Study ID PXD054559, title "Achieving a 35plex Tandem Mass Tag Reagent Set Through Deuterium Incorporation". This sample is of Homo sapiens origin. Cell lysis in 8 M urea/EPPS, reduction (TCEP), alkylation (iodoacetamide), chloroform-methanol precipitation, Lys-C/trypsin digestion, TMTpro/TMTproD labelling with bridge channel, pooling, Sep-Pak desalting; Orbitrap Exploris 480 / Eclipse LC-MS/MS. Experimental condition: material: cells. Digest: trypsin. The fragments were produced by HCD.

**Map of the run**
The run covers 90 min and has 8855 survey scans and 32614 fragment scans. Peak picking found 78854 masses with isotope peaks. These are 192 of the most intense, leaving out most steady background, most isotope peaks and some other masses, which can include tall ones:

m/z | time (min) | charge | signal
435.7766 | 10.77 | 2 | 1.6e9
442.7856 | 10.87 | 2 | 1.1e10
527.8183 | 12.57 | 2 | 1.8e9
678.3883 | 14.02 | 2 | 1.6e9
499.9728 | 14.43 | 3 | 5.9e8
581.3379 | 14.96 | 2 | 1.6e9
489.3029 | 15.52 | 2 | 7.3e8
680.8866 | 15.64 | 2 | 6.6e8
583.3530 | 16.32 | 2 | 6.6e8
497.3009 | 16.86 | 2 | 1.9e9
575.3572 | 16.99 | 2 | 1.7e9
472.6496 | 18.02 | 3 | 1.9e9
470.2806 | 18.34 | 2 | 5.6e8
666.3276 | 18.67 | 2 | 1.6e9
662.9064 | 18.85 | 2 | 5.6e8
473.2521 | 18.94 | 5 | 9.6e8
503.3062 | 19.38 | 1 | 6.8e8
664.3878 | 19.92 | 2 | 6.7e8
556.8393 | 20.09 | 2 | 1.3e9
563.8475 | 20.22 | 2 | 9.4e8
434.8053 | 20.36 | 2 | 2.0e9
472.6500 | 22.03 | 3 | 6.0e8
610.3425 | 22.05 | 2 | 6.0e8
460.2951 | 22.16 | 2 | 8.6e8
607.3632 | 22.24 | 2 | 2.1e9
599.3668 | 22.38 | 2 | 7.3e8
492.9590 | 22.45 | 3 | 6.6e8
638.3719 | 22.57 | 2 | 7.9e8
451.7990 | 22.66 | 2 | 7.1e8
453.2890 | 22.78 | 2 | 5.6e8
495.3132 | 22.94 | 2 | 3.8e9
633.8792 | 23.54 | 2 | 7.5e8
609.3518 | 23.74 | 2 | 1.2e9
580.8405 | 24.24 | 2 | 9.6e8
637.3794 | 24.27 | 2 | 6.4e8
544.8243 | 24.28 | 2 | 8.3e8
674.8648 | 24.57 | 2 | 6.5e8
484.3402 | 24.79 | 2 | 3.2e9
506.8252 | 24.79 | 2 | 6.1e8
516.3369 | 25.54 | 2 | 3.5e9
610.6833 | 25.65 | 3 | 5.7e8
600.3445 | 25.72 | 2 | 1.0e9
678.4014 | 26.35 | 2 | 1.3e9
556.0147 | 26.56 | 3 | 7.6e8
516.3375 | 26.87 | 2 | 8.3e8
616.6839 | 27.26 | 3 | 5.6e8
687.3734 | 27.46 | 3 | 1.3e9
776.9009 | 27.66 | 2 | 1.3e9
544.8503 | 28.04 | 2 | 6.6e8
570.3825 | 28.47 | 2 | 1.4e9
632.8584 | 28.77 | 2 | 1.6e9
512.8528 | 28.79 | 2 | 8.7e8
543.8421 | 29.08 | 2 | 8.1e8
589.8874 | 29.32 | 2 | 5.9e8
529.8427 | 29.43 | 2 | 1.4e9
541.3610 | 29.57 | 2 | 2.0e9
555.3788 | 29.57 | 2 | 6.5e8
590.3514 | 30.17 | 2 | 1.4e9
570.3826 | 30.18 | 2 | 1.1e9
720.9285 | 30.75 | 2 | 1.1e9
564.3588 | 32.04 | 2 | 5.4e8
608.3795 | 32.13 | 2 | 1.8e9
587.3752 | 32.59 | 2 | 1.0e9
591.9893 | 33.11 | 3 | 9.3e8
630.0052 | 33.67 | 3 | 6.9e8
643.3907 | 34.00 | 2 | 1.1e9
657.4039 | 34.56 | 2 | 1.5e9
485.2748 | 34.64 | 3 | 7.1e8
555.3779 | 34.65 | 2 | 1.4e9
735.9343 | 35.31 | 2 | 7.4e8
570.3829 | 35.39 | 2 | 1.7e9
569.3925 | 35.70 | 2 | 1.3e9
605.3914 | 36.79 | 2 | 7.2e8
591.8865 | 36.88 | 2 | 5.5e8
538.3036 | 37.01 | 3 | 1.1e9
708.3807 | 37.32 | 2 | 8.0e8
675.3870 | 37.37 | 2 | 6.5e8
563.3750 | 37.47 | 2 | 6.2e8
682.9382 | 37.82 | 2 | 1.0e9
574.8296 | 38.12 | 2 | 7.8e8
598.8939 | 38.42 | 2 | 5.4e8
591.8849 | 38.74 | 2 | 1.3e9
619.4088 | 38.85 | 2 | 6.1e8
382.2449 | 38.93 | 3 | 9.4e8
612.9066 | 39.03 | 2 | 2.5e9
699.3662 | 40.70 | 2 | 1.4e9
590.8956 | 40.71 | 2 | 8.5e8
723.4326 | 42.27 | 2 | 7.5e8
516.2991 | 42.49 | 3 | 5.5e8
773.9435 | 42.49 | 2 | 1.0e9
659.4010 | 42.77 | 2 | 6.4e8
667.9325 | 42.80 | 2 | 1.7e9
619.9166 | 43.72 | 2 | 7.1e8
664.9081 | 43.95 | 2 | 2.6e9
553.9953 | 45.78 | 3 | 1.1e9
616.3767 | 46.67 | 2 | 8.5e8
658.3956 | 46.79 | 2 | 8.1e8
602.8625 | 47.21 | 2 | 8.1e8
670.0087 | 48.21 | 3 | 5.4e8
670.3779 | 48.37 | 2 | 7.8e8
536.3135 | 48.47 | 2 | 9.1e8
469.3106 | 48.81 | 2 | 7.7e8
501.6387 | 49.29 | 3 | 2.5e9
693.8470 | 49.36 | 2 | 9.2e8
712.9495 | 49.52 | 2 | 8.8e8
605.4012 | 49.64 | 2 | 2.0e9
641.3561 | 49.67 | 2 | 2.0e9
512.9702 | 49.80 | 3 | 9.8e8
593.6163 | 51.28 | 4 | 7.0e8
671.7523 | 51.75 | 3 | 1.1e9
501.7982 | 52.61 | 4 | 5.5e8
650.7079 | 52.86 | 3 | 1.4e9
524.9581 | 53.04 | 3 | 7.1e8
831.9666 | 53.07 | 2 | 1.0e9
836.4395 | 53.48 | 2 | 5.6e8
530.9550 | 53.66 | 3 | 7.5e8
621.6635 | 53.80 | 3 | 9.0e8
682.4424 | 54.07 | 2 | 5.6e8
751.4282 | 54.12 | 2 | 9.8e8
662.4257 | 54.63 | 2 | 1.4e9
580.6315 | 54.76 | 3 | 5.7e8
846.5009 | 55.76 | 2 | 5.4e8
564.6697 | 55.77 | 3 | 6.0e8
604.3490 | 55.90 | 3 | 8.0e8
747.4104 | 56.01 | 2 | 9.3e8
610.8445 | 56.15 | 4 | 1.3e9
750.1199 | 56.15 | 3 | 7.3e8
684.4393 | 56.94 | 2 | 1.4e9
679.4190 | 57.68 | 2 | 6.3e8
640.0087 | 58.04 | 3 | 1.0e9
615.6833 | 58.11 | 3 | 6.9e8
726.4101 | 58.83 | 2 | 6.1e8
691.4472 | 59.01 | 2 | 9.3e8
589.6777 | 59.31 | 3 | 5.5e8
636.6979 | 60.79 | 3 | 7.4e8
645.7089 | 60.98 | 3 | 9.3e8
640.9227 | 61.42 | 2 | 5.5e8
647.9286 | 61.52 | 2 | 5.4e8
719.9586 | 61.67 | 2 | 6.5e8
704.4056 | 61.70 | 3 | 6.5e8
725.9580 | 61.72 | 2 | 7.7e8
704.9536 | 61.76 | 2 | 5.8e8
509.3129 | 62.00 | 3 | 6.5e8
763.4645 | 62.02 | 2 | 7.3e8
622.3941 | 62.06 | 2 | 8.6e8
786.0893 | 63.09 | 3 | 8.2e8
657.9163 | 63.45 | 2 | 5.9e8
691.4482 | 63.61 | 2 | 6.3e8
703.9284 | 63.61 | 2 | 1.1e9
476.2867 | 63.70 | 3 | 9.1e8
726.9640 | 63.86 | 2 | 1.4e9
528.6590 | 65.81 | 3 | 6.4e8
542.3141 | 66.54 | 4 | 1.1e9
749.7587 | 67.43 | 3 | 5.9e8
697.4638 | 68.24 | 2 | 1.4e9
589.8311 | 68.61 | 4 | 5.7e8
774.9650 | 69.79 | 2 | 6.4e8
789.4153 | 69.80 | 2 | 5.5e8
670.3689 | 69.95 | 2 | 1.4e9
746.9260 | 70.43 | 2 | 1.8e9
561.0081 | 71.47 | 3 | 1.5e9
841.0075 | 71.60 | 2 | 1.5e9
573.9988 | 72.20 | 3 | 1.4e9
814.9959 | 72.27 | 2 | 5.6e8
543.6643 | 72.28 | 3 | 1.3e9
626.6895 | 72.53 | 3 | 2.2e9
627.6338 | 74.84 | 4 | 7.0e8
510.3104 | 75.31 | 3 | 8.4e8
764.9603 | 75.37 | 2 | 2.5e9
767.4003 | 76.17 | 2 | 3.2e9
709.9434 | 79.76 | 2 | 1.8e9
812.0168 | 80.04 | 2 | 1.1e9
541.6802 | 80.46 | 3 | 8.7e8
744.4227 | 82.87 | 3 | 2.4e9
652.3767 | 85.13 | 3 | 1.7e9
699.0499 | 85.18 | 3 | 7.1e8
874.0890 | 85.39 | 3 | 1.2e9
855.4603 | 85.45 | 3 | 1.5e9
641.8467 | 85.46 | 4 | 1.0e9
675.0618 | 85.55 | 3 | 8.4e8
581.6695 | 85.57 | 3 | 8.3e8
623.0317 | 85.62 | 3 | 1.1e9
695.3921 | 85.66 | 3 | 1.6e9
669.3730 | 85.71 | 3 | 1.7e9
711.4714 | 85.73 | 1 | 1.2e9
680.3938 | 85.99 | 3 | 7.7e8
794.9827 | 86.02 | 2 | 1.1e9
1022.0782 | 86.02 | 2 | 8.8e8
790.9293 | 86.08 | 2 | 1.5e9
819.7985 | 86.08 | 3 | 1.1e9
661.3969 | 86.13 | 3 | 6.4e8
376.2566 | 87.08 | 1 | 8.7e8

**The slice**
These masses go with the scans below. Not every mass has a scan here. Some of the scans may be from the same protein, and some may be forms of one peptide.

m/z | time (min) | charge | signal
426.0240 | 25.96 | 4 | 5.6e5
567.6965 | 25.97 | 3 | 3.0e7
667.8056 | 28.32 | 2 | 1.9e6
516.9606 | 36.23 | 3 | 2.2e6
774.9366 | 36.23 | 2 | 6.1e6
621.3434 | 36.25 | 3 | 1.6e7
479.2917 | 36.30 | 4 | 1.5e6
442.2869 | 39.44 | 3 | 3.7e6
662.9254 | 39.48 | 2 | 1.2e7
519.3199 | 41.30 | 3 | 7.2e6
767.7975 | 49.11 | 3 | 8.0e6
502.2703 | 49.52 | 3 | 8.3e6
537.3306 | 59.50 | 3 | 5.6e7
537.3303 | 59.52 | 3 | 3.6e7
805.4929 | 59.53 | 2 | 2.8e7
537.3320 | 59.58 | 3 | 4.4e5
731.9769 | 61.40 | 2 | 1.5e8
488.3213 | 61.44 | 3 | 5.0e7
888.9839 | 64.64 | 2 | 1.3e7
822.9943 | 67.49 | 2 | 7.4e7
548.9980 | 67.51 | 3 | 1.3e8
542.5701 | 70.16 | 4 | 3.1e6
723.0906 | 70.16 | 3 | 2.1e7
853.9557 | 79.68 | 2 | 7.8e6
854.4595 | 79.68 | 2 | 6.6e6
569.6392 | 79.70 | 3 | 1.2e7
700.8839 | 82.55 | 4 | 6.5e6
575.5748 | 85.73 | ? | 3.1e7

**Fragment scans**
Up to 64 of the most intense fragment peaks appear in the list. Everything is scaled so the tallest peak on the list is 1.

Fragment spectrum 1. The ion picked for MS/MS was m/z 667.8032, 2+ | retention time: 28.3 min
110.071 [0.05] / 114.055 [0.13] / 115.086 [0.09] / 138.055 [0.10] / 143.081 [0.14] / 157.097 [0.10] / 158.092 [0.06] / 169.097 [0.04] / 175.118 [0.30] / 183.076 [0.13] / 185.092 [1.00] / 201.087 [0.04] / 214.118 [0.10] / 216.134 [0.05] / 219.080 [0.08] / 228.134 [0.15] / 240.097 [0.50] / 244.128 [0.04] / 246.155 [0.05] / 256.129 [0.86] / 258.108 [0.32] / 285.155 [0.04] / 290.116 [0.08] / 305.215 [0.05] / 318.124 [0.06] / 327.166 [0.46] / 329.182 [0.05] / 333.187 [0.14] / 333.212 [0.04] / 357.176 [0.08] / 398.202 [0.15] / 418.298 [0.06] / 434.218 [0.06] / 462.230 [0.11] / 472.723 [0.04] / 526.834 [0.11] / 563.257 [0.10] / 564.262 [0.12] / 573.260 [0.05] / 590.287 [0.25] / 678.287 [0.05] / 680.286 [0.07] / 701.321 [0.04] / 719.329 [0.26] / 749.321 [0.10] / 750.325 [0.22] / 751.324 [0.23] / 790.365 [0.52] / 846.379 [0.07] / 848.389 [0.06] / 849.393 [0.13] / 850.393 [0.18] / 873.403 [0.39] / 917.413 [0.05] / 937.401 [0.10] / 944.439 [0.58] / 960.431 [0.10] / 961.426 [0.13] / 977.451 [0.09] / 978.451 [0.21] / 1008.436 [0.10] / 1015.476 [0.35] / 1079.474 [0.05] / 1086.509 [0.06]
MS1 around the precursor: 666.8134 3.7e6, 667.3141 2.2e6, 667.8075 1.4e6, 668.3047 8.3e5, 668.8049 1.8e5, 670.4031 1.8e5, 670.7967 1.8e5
Identified fragments: 175.118 [y1]; 246.155 [y2]; 333.187 [y3]; 462.230 [y4]; 590.287 [y5]; 719.329 [y6]; 790.365 [y7]; 937.401 [y8]; 1008.436 [y9]; 1079.474 [y10]; 114.055 [b1]; 185.092 [b2]; 256.129 [b3]; 327.166 [b4]; 398.202 [b5]; 158.092 [y1-NH3]; 573.260 [y5-NH3]; 701.321 [y6-H2O]; 873.403 [y8-CH4SO]; 944.439 [y9-CH4SO]; 1015.476 [y10-CH4SO]; 1086.509 [y11-CH4SO]; 157.097 [a2]; 228.134 [a3]; 115.086 [AA-CO internal]; 143.081 [AA internal]; 183.076 [AE-H2O internal]; 201.087 [AE internal]; 214.118 [AAA internal]; 219.080 [AM(ox) internal]; 240.097 [EQ-H2O internal]; 258.108 [EQ internal]; 285.155 [AAAA internal]; 290.116 [AAM(ox) internal]
Candidate: (ac)-AAAAAM(ox)AEQESAR - confident, 99%
Source protein: Golgi to ER traffic protein 4 homolog (GET4, Q7L5D6)

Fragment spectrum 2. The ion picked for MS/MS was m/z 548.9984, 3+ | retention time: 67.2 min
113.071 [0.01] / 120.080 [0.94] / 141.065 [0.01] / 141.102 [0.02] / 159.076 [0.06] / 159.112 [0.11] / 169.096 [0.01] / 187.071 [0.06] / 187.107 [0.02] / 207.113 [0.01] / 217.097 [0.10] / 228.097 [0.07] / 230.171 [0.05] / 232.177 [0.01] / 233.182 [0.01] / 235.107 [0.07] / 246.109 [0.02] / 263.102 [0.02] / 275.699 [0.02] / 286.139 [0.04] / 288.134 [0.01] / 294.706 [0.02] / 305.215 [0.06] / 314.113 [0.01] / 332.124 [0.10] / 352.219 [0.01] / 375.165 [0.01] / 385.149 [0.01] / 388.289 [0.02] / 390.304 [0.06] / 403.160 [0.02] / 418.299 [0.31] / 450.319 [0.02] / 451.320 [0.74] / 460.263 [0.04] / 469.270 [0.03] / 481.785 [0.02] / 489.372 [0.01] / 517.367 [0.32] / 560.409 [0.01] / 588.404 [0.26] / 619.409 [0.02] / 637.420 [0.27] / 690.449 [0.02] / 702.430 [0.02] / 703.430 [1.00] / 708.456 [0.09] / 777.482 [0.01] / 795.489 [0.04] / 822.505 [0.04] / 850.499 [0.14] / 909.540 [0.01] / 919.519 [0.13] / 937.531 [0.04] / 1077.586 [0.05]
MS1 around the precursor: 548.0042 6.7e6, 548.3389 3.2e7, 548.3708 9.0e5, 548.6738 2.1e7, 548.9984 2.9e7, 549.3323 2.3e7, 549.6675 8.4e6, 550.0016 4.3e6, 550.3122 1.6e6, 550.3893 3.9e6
Identified fragments: 451.320 [y1]; 275.699 [y2++]; 637.420 [y3]; 708.456 [y4]; 795.489 [y5]; 418.299 [b1]; 517.367 [b2]; 588.404 [b3]; 703.430 [b4]; 850.499 [b5]; 937.531 [b6]; 619.409 [y3-H2O]; 690.449 [y4-H2O]; 777.482 [y5-H2O]; 919.519 [b6-H2O]; 1077.586 [b8-H2O]; 390.304 [a1]; 489.372 [a2]; 560.409 [a3]; 822.505 [a5]; 909.540 [a6]; 141.065 [SA-H2O internal]; 159.076 [SA internal]; 159.112 [SV-CO internal]; 169.096 [SV-H2O internal]; 187.071 [AD internal]; 187.107 [SV internal]; 207.113 [FS-CO internal]; 217.097 [FS-H2O internal]; 228.097 [SAS-H2O internal]; 235.107 [FS internal]; 246.109 [SAS internal]; 263.102 [DF internal]; 286.139 [VAD internal]; 120.080 [imm. F]; 305.215 [whole tag]
Candidate: (tmtpro)-IVADFSASVK(tmtpro) - confident, 99%
Source protein: GMP synthase [glutamine-hydrolyzing] (GMPS, P49915)

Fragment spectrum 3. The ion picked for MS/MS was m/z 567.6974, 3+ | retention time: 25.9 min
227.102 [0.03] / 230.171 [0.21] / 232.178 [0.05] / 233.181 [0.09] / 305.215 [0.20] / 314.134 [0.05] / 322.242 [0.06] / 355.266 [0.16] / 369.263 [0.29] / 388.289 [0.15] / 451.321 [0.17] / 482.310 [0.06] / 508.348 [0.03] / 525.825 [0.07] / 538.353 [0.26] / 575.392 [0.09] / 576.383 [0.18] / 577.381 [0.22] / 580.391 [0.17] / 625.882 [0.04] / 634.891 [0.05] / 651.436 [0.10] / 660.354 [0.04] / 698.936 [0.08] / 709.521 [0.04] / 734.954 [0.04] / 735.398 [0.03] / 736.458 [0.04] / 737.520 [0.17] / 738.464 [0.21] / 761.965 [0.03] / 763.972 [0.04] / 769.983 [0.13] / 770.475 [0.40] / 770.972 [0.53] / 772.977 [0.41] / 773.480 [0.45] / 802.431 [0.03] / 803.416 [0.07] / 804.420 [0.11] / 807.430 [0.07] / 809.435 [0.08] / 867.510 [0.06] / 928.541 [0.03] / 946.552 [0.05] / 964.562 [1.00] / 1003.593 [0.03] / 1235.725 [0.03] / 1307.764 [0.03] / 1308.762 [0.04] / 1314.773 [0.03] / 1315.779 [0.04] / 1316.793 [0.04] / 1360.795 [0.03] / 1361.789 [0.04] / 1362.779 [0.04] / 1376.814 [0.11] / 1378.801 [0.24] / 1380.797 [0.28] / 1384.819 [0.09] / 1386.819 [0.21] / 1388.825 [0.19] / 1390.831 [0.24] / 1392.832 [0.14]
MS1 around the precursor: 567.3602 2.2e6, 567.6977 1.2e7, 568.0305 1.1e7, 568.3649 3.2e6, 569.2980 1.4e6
Identified fragments: 451.321 [y1]; 538.353 [y2]; 651.436 [y3]; 738.464 [y4]; 867.510 [y5]; 964.562 [y6]; 737.520 [b1]; 369.263 [b1++]; 482.310 [b3++]; 525.825 [b4++]; 625.882 [b6++]; 946.552 [y6-H2O]; 709.521 [a1]; 314.134 [PES internal]; 305.215 [whole tag]
Candidate: (tmtpro)-K(tmtpro)PESLSK(tmtpro) - confident, 99%
Source protein: Uncharacterized protein C19orf47 (C19orf47, Q8N9M1)

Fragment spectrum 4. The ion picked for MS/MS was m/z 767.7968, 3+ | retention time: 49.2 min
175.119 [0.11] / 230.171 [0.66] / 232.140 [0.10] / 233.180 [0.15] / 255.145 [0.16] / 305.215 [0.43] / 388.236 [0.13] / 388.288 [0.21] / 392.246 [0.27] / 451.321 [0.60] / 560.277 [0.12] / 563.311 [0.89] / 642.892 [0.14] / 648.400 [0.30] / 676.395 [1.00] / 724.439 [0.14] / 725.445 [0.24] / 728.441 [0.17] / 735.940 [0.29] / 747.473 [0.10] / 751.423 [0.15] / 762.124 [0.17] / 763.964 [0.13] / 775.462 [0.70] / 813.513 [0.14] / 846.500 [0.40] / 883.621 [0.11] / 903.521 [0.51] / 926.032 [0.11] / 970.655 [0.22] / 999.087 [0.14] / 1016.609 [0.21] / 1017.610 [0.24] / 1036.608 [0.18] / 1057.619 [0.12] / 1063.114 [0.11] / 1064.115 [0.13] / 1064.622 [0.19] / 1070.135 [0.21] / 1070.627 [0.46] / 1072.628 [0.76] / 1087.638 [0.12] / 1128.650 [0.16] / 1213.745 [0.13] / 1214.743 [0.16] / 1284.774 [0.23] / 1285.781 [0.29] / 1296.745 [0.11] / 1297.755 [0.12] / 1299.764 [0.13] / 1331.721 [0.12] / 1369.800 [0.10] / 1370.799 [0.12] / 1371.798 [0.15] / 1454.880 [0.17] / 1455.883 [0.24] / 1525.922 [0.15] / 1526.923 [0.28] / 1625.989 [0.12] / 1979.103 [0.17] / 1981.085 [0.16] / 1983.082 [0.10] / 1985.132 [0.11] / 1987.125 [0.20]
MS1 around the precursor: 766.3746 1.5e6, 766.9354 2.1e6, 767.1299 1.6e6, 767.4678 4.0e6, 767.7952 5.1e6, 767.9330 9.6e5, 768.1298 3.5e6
Identified fragments: 451.321 [y1]; 883.621 [y2]; 970.655 [y3]; 1213.745 [y5]; 1284.774 [y6]; 642.892 [y6++]; 1454.880 [y8]; 1525.922 [y9]; 392.246 [b1]; 563.311 [b3]; 676.395 [b4]; 775.462 [b5]; 846.500 [b6]; 903.521 [b7]; 1016.609 [b8]; 1087.638 [b9]; 648.400 [a4]; 747.473 [a5]; 305.215 [whole tag]; 1017.610 [b8 13C]; 1214.743 [y5 13C]; 1285.781 [y6 13C]; 1455.883 [y8 13C]; 1526.923 [y9 13C]
Candidate: (tmtpro)-SGNIVAGIANESK(tmtpro)K(tmtpro) as its M+1 isotope - fairly confident, 90%
Source protein: GMP synthase [glutamine-hydrolyzing] (GMPS, P49915)

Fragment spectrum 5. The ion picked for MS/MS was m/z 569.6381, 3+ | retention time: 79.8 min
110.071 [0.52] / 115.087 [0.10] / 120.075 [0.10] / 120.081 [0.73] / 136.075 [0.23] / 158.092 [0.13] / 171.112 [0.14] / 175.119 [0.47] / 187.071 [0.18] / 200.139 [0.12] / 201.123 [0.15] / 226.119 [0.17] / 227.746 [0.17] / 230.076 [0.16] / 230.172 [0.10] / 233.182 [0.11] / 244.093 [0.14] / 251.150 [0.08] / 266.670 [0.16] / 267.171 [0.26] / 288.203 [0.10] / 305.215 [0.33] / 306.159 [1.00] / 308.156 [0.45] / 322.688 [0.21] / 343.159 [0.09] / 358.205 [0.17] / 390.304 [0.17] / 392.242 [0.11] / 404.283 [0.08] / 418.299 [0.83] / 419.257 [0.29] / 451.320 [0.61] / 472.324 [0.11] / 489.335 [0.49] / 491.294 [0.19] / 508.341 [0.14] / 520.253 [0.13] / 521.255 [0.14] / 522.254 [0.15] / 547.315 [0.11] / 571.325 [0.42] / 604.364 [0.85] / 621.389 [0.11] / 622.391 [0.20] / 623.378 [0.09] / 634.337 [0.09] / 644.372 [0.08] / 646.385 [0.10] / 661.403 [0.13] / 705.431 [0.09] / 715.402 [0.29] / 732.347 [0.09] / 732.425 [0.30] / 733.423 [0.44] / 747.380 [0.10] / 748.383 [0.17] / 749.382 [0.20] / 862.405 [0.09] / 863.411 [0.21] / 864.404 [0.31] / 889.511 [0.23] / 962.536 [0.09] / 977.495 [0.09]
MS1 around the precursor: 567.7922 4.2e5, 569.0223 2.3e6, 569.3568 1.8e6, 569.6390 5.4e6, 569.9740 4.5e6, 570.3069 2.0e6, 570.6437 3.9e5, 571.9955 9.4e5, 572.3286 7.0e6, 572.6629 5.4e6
Identified fragments: 175.119 [y1]; 306.159 [y2]; 520.253 [y4]; 747.380 [y6]; 862.405 [y7]; 418.299 [b1]; 489.335 [b2]; 604.364 [b3]; 732.425 [b4]; 158.092 [y1-NH3]; 390.304 [a1]; 343.159 [LDN internal]; 305.215 [whole tag]
Candidate: (tmtpro)-IADQLDNIVDMR - confident, 99%
Source protein: DNA polymerase epsilon catalytic subunit A (POLE, Q07864)

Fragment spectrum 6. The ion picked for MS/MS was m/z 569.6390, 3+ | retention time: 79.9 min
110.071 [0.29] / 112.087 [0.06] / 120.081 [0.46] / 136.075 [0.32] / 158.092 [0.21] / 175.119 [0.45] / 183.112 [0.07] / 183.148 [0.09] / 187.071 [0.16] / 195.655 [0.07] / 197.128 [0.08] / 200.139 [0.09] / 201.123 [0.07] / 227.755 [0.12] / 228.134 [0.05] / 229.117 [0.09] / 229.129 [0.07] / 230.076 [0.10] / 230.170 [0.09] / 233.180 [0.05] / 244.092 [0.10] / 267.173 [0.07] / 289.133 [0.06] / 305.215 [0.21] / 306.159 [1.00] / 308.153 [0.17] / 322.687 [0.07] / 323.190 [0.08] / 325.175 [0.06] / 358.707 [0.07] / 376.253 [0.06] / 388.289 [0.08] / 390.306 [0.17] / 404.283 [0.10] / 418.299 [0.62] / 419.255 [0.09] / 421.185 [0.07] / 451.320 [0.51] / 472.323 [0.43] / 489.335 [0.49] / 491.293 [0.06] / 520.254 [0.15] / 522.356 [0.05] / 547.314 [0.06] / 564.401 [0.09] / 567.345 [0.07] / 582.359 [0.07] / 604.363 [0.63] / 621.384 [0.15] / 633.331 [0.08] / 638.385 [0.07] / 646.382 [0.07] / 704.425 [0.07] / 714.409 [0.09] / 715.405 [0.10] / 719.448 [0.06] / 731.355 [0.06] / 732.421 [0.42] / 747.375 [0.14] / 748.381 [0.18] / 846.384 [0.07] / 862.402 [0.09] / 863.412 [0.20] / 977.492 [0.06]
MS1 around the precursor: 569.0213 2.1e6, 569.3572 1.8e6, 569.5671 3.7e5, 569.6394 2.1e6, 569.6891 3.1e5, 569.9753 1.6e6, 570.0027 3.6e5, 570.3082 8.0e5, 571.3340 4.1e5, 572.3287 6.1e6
Same precursor as scan 5 and at about the same time. Recurring here: that scan's b2, b3, b4, y1, y2, y4, y6 and y7.
Identified fragments: 175.119 [y1]; 306.159 [y2]; 421.185 [y3]; 520.254 [y4]; 633.331 [y5]; 747.375 [y6]; 862.402 [y7]; 418.299 [b1]; 489.335 [b2]; 604.363 [b3]; 732.421 [b4]; 158.092 [y1-NH3]; 289.133 [y2-NH3]; 714.409 [b4-H2O]; 390.306 [a1]; 704.425 [a4]; 187.071 [AD internal]; 200.139 [NI-CO internal]; 201.123 [LD-CO internal]; 228.134 [NI internal]; 229.117 [LD internal]; 230.076 [DN internal]; 244.092 [DQ internal]; 112.087 [imm. R-NH3]; 305.215 [whole tag]
Candidate: (tmtpro)-IADQLDNIVDMR - confident, 99%
Source protein: DNA polymerase epsilon catalytic subunit A (POLE, Q07864)

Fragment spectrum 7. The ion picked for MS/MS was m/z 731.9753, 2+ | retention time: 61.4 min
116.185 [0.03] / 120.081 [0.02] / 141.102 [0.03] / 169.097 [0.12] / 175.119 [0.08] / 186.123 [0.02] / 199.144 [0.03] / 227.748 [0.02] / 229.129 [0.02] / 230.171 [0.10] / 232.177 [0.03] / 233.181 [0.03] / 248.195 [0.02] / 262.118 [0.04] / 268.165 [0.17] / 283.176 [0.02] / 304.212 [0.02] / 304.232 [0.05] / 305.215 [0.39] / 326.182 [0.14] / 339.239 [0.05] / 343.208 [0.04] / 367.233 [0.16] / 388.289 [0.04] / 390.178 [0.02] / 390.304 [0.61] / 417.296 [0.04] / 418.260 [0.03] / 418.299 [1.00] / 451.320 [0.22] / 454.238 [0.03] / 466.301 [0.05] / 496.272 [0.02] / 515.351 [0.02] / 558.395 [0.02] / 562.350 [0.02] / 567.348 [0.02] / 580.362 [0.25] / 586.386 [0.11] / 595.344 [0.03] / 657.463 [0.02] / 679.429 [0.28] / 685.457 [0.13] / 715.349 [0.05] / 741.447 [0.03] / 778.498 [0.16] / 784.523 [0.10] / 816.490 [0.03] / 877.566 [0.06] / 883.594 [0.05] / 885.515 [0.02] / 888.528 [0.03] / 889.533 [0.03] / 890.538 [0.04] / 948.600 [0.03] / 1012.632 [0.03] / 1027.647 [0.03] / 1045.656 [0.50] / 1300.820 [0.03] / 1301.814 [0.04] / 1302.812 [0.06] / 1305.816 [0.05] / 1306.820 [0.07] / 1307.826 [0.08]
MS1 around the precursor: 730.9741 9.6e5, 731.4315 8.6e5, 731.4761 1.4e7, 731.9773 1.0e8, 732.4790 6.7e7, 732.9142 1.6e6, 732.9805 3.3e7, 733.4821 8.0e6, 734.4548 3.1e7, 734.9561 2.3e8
Identified fragments: 451.320 [y1]; 580.362 [y2]; 679.429 [y3]; 778.498 [y4]; 877.566 [y5]; 948.600 [y6]; 1045.656 [y7]; 418.299 [b1]; 515.351 [b2]; 586.386 [b3]; 685.457 [b4]; 784.523 [b5]; 883.594 [b6]; 1012.632 [b7]; 562.350 [y2-H2O]; 1027.647 [y7-H2O]; 390.304 [a1]; 558.395 [a3]; 657.463 [a4]; 141.102 [PA-CO internal]; 169.097 [PA internal]; 199.144 [VV internal]; 268.165 [PAV internal]; 367.233 [PAVV internal]; 466.301 [PAVVV internal]; 595.344 [PAVVVE internal]; 305.215 [whole tag]
Candidate: (tmtpro)-IPAVVVEK(tmtpro) - confident, 99%
Source protein: Cytoplasmic dynein 1 light intermediate chain 1 (DYNC1LI1, Q9Y6G9)

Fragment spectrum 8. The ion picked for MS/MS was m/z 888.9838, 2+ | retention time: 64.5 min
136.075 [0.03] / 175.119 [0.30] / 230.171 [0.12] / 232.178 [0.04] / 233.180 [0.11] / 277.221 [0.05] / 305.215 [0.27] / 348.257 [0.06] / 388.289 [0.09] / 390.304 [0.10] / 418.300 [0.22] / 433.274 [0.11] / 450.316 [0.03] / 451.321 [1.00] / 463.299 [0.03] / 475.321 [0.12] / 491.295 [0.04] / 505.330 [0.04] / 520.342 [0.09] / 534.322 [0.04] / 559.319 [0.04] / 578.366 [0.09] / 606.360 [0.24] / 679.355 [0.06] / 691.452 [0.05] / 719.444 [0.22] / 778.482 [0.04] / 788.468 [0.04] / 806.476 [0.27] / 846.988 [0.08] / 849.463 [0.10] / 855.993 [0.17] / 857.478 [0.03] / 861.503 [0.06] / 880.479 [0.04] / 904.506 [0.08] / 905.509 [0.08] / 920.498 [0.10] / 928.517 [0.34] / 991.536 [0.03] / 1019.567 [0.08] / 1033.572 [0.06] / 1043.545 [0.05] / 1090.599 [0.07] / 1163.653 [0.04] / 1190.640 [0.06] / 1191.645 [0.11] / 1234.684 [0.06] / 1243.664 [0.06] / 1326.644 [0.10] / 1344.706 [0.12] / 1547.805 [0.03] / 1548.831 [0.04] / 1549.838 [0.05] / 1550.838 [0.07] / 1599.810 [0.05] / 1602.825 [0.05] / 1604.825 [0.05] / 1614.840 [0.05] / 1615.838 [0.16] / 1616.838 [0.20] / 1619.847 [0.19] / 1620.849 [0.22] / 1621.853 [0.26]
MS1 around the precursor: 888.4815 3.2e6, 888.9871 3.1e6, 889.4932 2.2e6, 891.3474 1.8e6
Identified fragments: 175.119 [y1]; 559.319 [y5]; 857.478 [y8]; 928.517 [y9]; 1043.545 [y10]; 1243.664 [y12]; 1344.706 [y13]; 433.274 [b1]; 534.322 [b2]; 849.463 [b5]; 920.498 [b6]; 1019.567 [b7]; 1090.599 [b8]; 880.479 [parent-NH3++]; 305.215 [whole tag]
Candidate: (tmtpro)-QTSLDAVAQAVVDR - fairly confident, 90%
Source protein: TGF-beta-activated kinase 1 and MAP3K7-binding protein 1 (TAB1, Q15750)

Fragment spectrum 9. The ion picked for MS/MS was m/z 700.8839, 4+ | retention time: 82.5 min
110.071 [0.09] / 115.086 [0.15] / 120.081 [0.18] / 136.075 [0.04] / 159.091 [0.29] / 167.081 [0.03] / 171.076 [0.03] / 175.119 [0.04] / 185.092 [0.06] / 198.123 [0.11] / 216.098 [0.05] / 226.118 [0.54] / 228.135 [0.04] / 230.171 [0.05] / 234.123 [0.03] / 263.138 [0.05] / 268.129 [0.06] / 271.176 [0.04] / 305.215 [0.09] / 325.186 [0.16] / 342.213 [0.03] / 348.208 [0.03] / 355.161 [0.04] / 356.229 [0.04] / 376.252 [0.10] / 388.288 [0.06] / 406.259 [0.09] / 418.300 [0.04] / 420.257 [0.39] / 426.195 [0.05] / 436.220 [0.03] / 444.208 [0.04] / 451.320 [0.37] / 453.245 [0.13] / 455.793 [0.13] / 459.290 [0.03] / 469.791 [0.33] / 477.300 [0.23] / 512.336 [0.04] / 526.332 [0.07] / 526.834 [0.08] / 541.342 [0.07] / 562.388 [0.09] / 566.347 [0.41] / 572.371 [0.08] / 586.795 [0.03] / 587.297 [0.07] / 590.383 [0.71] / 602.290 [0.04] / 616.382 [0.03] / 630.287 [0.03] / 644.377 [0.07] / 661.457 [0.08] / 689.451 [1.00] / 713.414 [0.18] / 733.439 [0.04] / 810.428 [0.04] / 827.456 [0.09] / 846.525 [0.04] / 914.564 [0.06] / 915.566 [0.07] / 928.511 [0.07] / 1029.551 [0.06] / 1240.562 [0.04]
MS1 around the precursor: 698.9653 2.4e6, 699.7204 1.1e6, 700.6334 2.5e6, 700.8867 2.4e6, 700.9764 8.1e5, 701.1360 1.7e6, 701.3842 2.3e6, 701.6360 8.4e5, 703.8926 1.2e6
Identified fragments: 451.320 [y1]; 566.347 [y2]; 713.414 [y3]; 827.456 [y4]; 928.511 [y5]; 1029.551 [y6]; 376.252 [b1]; 477.300 [b2]; 590.383 [b3]; 689.451 [b4]; 914.564 [b6]; 348.208 [y3-H2O++]; 810.428 [y4-NH3]; 459.290 [b2-H2O]; 572.371 [b3-H2O]; 562.388 [a3]; 661.457 [a4]; 167.081 [PS-H2O internal]; 185.092 [PS internal]; 198.123 [PQ-CO internal]; 216.098 [TN internal]; 226.118 [PQ internal]; 228.135 [QV internal]; 325.186 [VPQ internal]; 444.208 [PSTSA internal]; 453.245 [PQVQ internal]; 630.287 [PSTSAW internal]; 120.081 [imm. F]; 159.091 [imm. W]; 305.215 [whole tag]; 915.566 [b6 13C]
Candidate: (tmtpro)-ATLVPQVQPSTSAWTTNFDK(tmtpro) as its M+1 isotope - fairly confident, 95%
Source protein: Zinc finger protein 830 (ZNF830, Q96NB3)

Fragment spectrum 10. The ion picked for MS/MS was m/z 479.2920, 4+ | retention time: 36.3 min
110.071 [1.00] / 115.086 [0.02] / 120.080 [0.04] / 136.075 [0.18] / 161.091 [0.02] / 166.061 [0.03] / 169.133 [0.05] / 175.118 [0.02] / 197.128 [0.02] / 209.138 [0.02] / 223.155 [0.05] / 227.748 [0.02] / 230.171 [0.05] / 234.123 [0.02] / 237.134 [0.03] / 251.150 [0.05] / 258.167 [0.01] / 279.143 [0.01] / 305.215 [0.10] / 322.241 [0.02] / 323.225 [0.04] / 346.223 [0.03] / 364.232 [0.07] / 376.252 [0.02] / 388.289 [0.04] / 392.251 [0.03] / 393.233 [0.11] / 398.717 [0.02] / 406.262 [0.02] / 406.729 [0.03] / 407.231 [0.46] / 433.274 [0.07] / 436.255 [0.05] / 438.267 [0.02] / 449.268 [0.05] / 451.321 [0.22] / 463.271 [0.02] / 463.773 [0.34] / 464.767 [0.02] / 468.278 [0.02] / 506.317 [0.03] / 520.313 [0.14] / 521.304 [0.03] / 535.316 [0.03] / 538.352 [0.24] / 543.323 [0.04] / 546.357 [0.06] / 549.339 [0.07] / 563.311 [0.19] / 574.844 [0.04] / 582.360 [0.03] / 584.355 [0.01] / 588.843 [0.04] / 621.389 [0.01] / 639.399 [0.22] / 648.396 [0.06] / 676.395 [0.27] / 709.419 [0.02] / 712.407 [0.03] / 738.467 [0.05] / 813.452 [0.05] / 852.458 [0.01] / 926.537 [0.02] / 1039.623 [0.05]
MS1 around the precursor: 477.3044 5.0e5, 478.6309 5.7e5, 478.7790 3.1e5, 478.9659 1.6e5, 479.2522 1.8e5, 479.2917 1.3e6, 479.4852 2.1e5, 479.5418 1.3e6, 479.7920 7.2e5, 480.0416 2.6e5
Identified fragments: 451.321 [y1]; 538.352 [y2]; 639.399 [y3]; 738.467 [y4]; 438.267 [y5++]; 392.251 [b1]; 449.268 [b2]; 563.311 [b3]; 676.395 [b4]; 813.452 [b5]; 407.231 [b5++]; 926.537 [b6]; 463.773 [b6++]; 1039.623 [b7]; 520.313 [b7++]; 588.843 [b8++]; 621.389 [y3-H2O]; 398.717 [b5-NH3++]; 535.316 [a3]; 648.396 [a4]; 209.138 [HV-CO internal]; 223.155 [LH-CO internal]; 237.134 [HV internal]; 251.150 [LH internal]; 364.232 [LHL internal]; 110.071 [imm. H]; 305.215 [whole tag]
Candidate: (tmtpro)-SGNLHLIHVTSK(tmtpro) - confident, 99%
Source protein: Kinetochore-associated protein 1 (KNTC1, P50748)

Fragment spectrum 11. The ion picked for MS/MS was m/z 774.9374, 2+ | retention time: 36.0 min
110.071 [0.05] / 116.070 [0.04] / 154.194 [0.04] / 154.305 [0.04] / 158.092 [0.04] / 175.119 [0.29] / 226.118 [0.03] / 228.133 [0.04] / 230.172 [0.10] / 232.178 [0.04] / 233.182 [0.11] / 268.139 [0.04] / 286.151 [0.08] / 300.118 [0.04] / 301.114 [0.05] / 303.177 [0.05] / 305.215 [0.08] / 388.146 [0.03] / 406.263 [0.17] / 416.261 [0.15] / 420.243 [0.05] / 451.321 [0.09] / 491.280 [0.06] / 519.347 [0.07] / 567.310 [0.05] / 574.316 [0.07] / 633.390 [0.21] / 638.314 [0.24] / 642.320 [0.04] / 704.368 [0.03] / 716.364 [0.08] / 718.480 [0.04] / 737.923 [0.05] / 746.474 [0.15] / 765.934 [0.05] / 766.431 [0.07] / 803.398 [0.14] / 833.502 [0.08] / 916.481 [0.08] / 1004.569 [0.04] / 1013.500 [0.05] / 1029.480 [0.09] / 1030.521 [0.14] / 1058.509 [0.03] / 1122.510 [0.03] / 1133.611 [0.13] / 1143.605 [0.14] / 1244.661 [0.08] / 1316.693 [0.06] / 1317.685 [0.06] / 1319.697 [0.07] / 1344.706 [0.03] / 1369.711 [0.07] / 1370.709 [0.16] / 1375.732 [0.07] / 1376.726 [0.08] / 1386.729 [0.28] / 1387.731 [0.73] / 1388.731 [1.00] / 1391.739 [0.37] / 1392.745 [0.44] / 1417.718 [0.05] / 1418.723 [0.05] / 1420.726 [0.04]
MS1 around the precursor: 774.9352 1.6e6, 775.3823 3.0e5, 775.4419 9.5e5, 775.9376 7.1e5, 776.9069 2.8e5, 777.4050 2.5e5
Identified fragments: 175.119 [y1]; 303.177 [y2]; 416.261 [y3]; 716.364 [y6]; 803.398 [y7]; 916.481 [y8]; 1030.521 [y9]; 1143.605 [y10]; 406.263 [b1]; 519.347 [b2]; 633.390 [b3]; 746.474 [b4]; 833.502 [b5]; 1004.569 [b7]; 1133.611 [b8]; 158.092 [y1-NH3]; 286.151 [y2-NH3]; 642.320 [y5-NH3]; 1013.500 [y9-NH3]; 718.480 [a4]; 765.934 [parent-H2O++]; 766.431 [parent-NH3++]; 301.114 [GNE internal]; 388.146 [SGNE internal]; 305.215 [whole tag]
Candidate: (tmtpro)-TLNISGNEIQR - confident, 99%
Source protein: E3 ubiquitin-protein ligase LRSAM1 (LRSAM1, Q6UWE0)

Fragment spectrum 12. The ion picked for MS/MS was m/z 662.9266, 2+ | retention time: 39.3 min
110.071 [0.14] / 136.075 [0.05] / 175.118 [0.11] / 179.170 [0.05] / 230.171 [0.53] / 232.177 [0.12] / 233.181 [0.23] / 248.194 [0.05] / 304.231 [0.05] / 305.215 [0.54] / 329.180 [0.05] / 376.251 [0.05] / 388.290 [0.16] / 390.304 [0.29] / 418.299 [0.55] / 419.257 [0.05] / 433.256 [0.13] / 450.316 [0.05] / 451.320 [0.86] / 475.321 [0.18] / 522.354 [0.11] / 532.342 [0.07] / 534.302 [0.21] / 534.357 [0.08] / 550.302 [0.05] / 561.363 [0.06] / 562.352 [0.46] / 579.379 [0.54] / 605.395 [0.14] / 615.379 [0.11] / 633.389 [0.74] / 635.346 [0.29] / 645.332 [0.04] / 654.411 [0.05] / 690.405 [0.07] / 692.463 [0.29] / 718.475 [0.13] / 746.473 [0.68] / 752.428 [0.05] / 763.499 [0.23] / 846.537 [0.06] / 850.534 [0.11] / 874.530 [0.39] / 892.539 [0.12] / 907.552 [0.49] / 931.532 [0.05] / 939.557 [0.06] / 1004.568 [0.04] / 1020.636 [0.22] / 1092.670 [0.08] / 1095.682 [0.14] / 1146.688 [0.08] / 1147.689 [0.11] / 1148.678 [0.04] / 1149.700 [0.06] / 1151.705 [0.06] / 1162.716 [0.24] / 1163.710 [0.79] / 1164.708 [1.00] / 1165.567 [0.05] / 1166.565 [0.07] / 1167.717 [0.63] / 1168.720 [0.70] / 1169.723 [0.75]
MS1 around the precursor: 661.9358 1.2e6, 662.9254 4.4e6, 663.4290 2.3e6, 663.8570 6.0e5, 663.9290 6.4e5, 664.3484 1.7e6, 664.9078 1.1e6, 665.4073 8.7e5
Identified fragments: 451.320 [y1]; 579.379 [y2]; 692.463 [y3]; 763.499 [y4]; 850.534 [y5]; 907.552 [y6]; 418.299 [b1]; 475.321 [b2]; 562.352 [b3]; 633.389 [b4]; 746.473 [b5]; 874.530 [b6]; 615.379 [b4-H2O]; 390.304 [a1]; 534.357 [a3]; 605.395 [a4]; 718.475 [a5]; 846.537 [a6]; 654.411 [parent-NH3++]; 329.180 [GSAI internal]; 305.215 [whole tag]
Candidate: (tmtpro)-LGSAIQK(tmtpro) - fairly confident, 90%
Source protein: DNA polymerase epsilon catalytic subunit A (POLE, Q07864)

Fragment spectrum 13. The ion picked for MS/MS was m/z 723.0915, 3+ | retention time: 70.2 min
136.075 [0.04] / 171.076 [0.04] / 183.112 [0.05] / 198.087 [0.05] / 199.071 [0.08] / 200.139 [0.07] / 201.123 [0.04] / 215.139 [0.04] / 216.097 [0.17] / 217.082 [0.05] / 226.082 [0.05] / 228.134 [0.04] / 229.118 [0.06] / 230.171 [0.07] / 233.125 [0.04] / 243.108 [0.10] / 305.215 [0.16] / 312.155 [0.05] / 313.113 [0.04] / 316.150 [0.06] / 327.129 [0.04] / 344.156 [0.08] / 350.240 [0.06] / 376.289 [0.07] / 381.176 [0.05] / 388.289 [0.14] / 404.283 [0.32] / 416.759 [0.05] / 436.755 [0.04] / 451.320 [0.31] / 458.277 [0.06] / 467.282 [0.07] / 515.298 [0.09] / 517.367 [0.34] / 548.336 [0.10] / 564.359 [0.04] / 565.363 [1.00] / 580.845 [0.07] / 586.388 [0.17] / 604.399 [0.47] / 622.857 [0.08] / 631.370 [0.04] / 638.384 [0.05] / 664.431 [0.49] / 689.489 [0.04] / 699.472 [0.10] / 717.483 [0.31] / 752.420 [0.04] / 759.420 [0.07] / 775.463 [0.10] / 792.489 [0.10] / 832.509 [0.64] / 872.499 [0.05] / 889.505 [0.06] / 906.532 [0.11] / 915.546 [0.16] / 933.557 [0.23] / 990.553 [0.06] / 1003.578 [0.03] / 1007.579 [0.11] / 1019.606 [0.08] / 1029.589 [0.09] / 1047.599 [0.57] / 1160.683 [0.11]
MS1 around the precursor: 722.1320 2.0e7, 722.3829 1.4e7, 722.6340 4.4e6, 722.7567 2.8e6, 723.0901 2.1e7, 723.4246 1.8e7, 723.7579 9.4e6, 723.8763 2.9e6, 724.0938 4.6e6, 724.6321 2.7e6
Identified fragments: 451.320 [y1]; 565.363 [y2]; 664.431 [y3]; 792.489 [y4]; 906.532 [y5]; 1007.579 [y6]; 404.283 [b1]; 517.367 [b2]; 604.399 [b3]; 717.483 [b4]; 832.509 [b5]; 933.557 [b6]; 1047.599 [b7]; 1160.683 [b8]; 548.336 [y2-NH3]; 775.463 [y4-NH3]; 889.505 [y5-NH3]; 990.553 [y6-NH3]; 586.388 [b3-H2O]; 699.472 [b4-H2O]; 915.546 [b6-H2O]; 1029.589 [b7-H2O]; 376.289 [a1]; 689.489 [a4]; 1019.606 [a7]; 183.112 [LS-H2O internal]; 198.087 [TN-H2O internal]; 199.071 [DT-H2O internal]; 200.139 [NI-CO internal]; 201.123 [LS internal]; 215.139 [IT internal]; 216.097 [TN internal]; 217.082 [DT internal]; 228.134 [NI internal]; 229.118 [LD internal]; 243.108 [NQ internal]; 316.150 [SLD internal]; 344.156 [TNQ internal]; 305.215 [whole tag]
Candidate: (tmtpro)-VLSLDTNITNQVNK(tmtpro) - confident, 99%
Source protein: DNA polymerase epsilon catalytic subunit A (POLE, Q07864)

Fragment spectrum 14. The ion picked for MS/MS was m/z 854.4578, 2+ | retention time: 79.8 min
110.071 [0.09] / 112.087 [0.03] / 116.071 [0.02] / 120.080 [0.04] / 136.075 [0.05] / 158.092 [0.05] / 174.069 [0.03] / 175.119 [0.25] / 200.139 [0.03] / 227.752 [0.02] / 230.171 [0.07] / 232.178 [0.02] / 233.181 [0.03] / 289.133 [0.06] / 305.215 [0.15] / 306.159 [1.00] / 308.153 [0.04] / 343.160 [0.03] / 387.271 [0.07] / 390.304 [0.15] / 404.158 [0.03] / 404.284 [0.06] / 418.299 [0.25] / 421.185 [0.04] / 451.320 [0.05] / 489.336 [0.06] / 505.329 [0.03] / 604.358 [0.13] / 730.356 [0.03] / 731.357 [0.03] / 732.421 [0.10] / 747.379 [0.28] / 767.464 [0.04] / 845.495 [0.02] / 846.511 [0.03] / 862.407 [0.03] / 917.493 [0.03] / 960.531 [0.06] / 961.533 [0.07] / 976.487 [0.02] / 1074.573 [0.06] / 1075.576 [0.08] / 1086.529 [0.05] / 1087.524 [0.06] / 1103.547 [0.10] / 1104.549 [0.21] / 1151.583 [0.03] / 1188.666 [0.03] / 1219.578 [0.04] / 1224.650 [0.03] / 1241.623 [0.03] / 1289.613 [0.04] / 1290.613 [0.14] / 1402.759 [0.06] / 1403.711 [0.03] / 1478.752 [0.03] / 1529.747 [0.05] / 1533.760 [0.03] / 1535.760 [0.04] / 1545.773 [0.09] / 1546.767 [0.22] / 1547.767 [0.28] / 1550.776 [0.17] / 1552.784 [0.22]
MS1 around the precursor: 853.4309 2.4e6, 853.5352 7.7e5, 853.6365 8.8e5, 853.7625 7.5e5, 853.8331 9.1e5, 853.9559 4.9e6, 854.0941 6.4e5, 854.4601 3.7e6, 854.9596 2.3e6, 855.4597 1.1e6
Identified fragments: 175.119 [y1]; 306.159 [y2]; 421.185 [y3]; 747.379 [y6]; 862.407 [y7]; 1103.547 [y9]; 1289.613 [y11]; 418.299 [b1]; 489.336 [b2]; 604.358 [b3]; 732.421 [b4]; 845.495 [b5]; 960.531 [b6]; 1074.573 [b7]; 158.092 [y1-NH3]; 289.133 [y2-NH3]; 404.158 [y3-NH3]; 730.356 [y6-NH3]; 1086.529 [y9-NH3]; 390.304 [a1]; 343.160 [LDN internal]; 112.087 [imm. R-NH3]; 305.215 [whole tag]; 731.357 [y6-NH3 13C]; 961.533 [b6 13C]; 1075.576 [b7 13C]; 1087.524 [y9-NH3 13C]; 1104.549 [y9 13C]; 1290.613 [y11 13C]
Candidate: (tmtpro)-IADQLDNIVDMR as its M+1 isotope - confident, 99%
Source protein: DNA polymerase epsilon catalytic subunit A (POLE, Q07864)

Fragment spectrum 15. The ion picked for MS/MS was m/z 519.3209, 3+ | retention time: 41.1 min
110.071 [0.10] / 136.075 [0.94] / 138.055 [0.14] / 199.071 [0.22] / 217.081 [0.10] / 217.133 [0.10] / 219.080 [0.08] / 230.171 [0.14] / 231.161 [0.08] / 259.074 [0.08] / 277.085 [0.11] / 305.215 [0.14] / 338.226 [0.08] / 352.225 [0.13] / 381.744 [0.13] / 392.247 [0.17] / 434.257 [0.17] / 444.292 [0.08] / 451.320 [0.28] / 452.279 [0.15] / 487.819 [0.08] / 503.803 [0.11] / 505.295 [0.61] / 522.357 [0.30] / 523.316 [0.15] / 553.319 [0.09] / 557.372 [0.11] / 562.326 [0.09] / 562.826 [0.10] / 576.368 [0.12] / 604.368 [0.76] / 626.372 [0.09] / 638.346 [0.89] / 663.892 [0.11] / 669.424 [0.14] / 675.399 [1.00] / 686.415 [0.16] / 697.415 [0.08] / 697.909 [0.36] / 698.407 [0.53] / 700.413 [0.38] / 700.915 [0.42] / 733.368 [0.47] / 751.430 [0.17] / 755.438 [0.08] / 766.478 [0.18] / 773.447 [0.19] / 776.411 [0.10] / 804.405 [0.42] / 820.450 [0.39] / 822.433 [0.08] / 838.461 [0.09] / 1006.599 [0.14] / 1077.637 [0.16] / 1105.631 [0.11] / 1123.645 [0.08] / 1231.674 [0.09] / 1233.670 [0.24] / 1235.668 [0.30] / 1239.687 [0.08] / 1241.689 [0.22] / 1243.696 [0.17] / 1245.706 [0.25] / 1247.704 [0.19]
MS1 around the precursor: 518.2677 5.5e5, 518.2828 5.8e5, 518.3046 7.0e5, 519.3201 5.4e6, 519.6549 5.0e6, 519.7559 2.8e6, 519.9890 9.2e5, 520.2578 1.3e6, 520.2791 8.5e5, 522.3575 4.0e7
Identified fragments: 451.320 [y1]; 522.357 [y2]; 669.424 [y3]; 766.478 [y4]; 231.161 [b1++]; 352.225 [b3++]; 1105.631 [b7]; 553.319 [b7++]; 557.372 [b2-NH3]; 686.415 [b3-NH3]; 773.447 [b4-NH3]; 1077.637 [a7]; 305.215 [whole tag]
Candidate: (tmtpro)-RIESPFAK(tmtpro) - fairly confident, 90%
Source protein: Zinc finger protein 830 (ZNF830, Q96NB3)

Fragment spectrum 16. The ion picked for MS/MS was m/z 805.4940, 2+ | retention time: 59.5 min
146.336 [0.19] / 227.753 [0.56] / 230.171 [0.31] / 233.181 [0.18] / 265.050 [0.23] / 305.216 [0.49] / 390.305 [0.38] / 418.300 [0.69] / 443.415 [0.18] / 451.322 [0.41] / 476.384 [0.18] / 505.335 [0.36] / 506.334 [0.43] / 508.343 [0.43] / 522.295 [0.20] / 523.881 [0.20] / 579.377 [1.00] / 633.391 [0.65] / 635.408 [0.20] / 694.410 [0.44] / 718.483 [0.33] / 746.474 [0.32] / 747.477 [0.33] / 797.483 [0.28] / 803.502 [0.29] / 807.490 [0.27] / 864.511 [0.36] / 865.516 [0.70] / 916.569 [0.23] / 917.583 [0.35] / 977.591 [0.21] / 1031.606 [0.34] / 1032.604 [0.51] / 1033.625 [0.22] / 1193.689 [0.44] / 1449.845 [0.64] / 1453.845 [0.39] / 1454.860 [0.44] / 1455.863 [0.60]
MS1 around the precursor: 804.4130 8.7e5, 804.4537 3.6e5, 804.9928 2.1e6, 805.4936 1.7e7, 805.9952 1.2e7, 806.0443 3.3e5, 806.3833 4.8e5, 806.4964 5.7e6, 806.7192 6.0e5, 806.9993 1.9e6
Identified fragments: 451.322 [y1]; 508.343 [y2]; 579.377 [y3]; 694.410 [y4]; 807.490 [y5]; 864.511 [y6]; 977.591 [y7]; 418.300 [b1]; 505.335 [b2]; 633.391 [b3]; 746.474 [b4]; 803.502 [b5]; 916.569 [b6]; 1031.606 [b7]; 390.305 [a1]; 718.483 [a4]; 305.216 [whole tag]
Candidate: (tmtpro)-LSQLGLDAGK(tmtpro) - confident, 99%
Source protein: TGF-beta-activated kinase 1 and MAP3K7-binding protein 1 (TAB1, Q15750)

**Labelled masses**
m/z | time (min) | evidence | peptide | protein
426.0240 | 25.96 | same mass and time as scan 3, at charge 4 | (tmtpro)-K(tmtpro)PESLSK(tmtpro) | C19orf47
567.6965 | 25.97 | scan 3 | (tmtpro)-K(tmtpro)PESLSK(tmtpro) | C19orf47
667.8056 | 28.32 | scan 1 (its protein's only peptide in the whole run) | (ac)-AAAAAM(ox)AEQESAR | GET4 (rests on one peptide)
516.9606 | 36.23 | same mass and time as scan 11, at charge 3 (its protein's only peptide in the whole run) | (tmtpro)-TLNISGNEIQR | LRSAM1 (rests on one peptide)
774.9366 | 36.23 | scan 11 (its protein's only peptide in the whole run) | (tmtpro)-TLNISGNEIQR | LRSAM1 (rests on one peptide)
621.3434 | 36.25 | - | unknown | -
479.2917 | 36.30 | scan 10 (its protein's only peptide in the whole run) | (tmtpro)-SGNLHLIHVTSK(tmtpro) | KNTC1 (rests on one peptide)
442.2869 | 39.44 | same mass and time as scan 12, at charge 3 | (tmtpro)-LGSAIQK(tmtpro) | POLE
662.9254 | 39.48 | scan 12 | (tmtpro)-LGSAIQK(tmtpro) | POLE
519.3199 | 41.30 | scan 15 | (tmtpro)-RIESPFAK(tmtpro) | ZNF830
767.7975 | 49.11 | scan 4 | (tmtpro)-SGNIVAGIANESK(tmtpro)K(tmtpro) as its M+1 isotope | GMPS
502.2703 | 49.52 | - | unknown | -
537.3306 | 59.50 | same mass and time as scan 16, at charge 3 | (tmtpro)-LSQLGLDAGK(tmtpro) | TAB1
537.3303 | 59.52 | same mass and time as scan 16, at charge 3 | (tmtpro)-LSQLGLDAGK(tmtpro) | TAB1
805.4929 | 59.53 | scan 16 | (tmtpro)-LSQLGLDAGK(tmtpro) | TAB1
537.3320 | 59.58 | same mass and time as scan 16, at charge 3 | (tmtpro)-LSQLGLDAGK(tmtpro) | TAB1
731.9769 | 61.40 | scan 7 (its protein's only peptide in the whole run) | (tmtpro)-IPAVVVEK(tmtpro) | DYNC1LI1 (rests on one peptide)
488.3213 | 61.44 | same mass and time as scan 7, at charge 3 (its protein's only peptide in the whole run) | (tmtpro)-IPAVVVEK(tmtpro) | DYNC1LI1 (rests on one peptide)
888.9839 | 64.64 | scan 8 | (tmtpro)-QTSLDAVAQAVVDR | TAB1
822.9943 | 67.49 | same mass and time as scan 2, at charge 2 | (tmtpro)-IVADFSASVK(tmtpro) | GMPS
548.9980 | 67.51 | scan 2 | (tmtpro)-IVADFSASVK(tmtpro) | GMPS
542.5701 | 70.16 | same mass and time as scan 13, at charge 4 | (tmtpro)-VLSLDTNITNQVNK(tmtpro) | POLE
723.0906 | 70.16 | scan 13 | (tmtpro)-VLSLDTNITNQVNK(tmtpro) | POLE
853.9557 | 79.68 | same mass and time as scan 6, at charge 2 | (tmtpro)-IADQLDNIVDMR | POLE
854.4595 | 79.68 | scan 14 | (tmtpro)-IADQLDNIVDMR as its M+1 isotope | POLE
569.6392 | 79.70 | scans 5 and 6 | (tmtpro)-IADQLDNIVDMR | POLE
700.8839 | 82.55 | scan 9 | (tmtpro)-ATLVPQVQPSTSAWTTNFDK(tmtpro) as its M+1 isotope | ZNF830
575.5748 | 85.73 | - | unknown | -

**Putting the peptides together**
- Scans 2 and 4: 2 peptides of GMP synthase [glutamine-hydrolyzing] (GMPS, P49915). These scans cover residues 170-183 and 468-477 of its 693 residues.
- Scans 5, 6, 12, 13 and 14: 3 peptides of DNA polymerase epsilon catalytic subunit A (POLE, Q07864). These scans cover residues 211-222, 1137-1143 and 2111-2124 of its 2286 residues.
- Scans 8 and 16: 2 peptides of TGF-beta-activated kinase 1 and MAP3K7-binding protein 1 (TAB1, Q15750). These scans cover residues 218-227 and 320-333 of its 504 residues.
- Scans 9 and 15: 2 peptides of Zinc finger protein 830 (ZNF830, Q96NB3). These scans cover residues 37-44 and 118-137 of its 372 residues.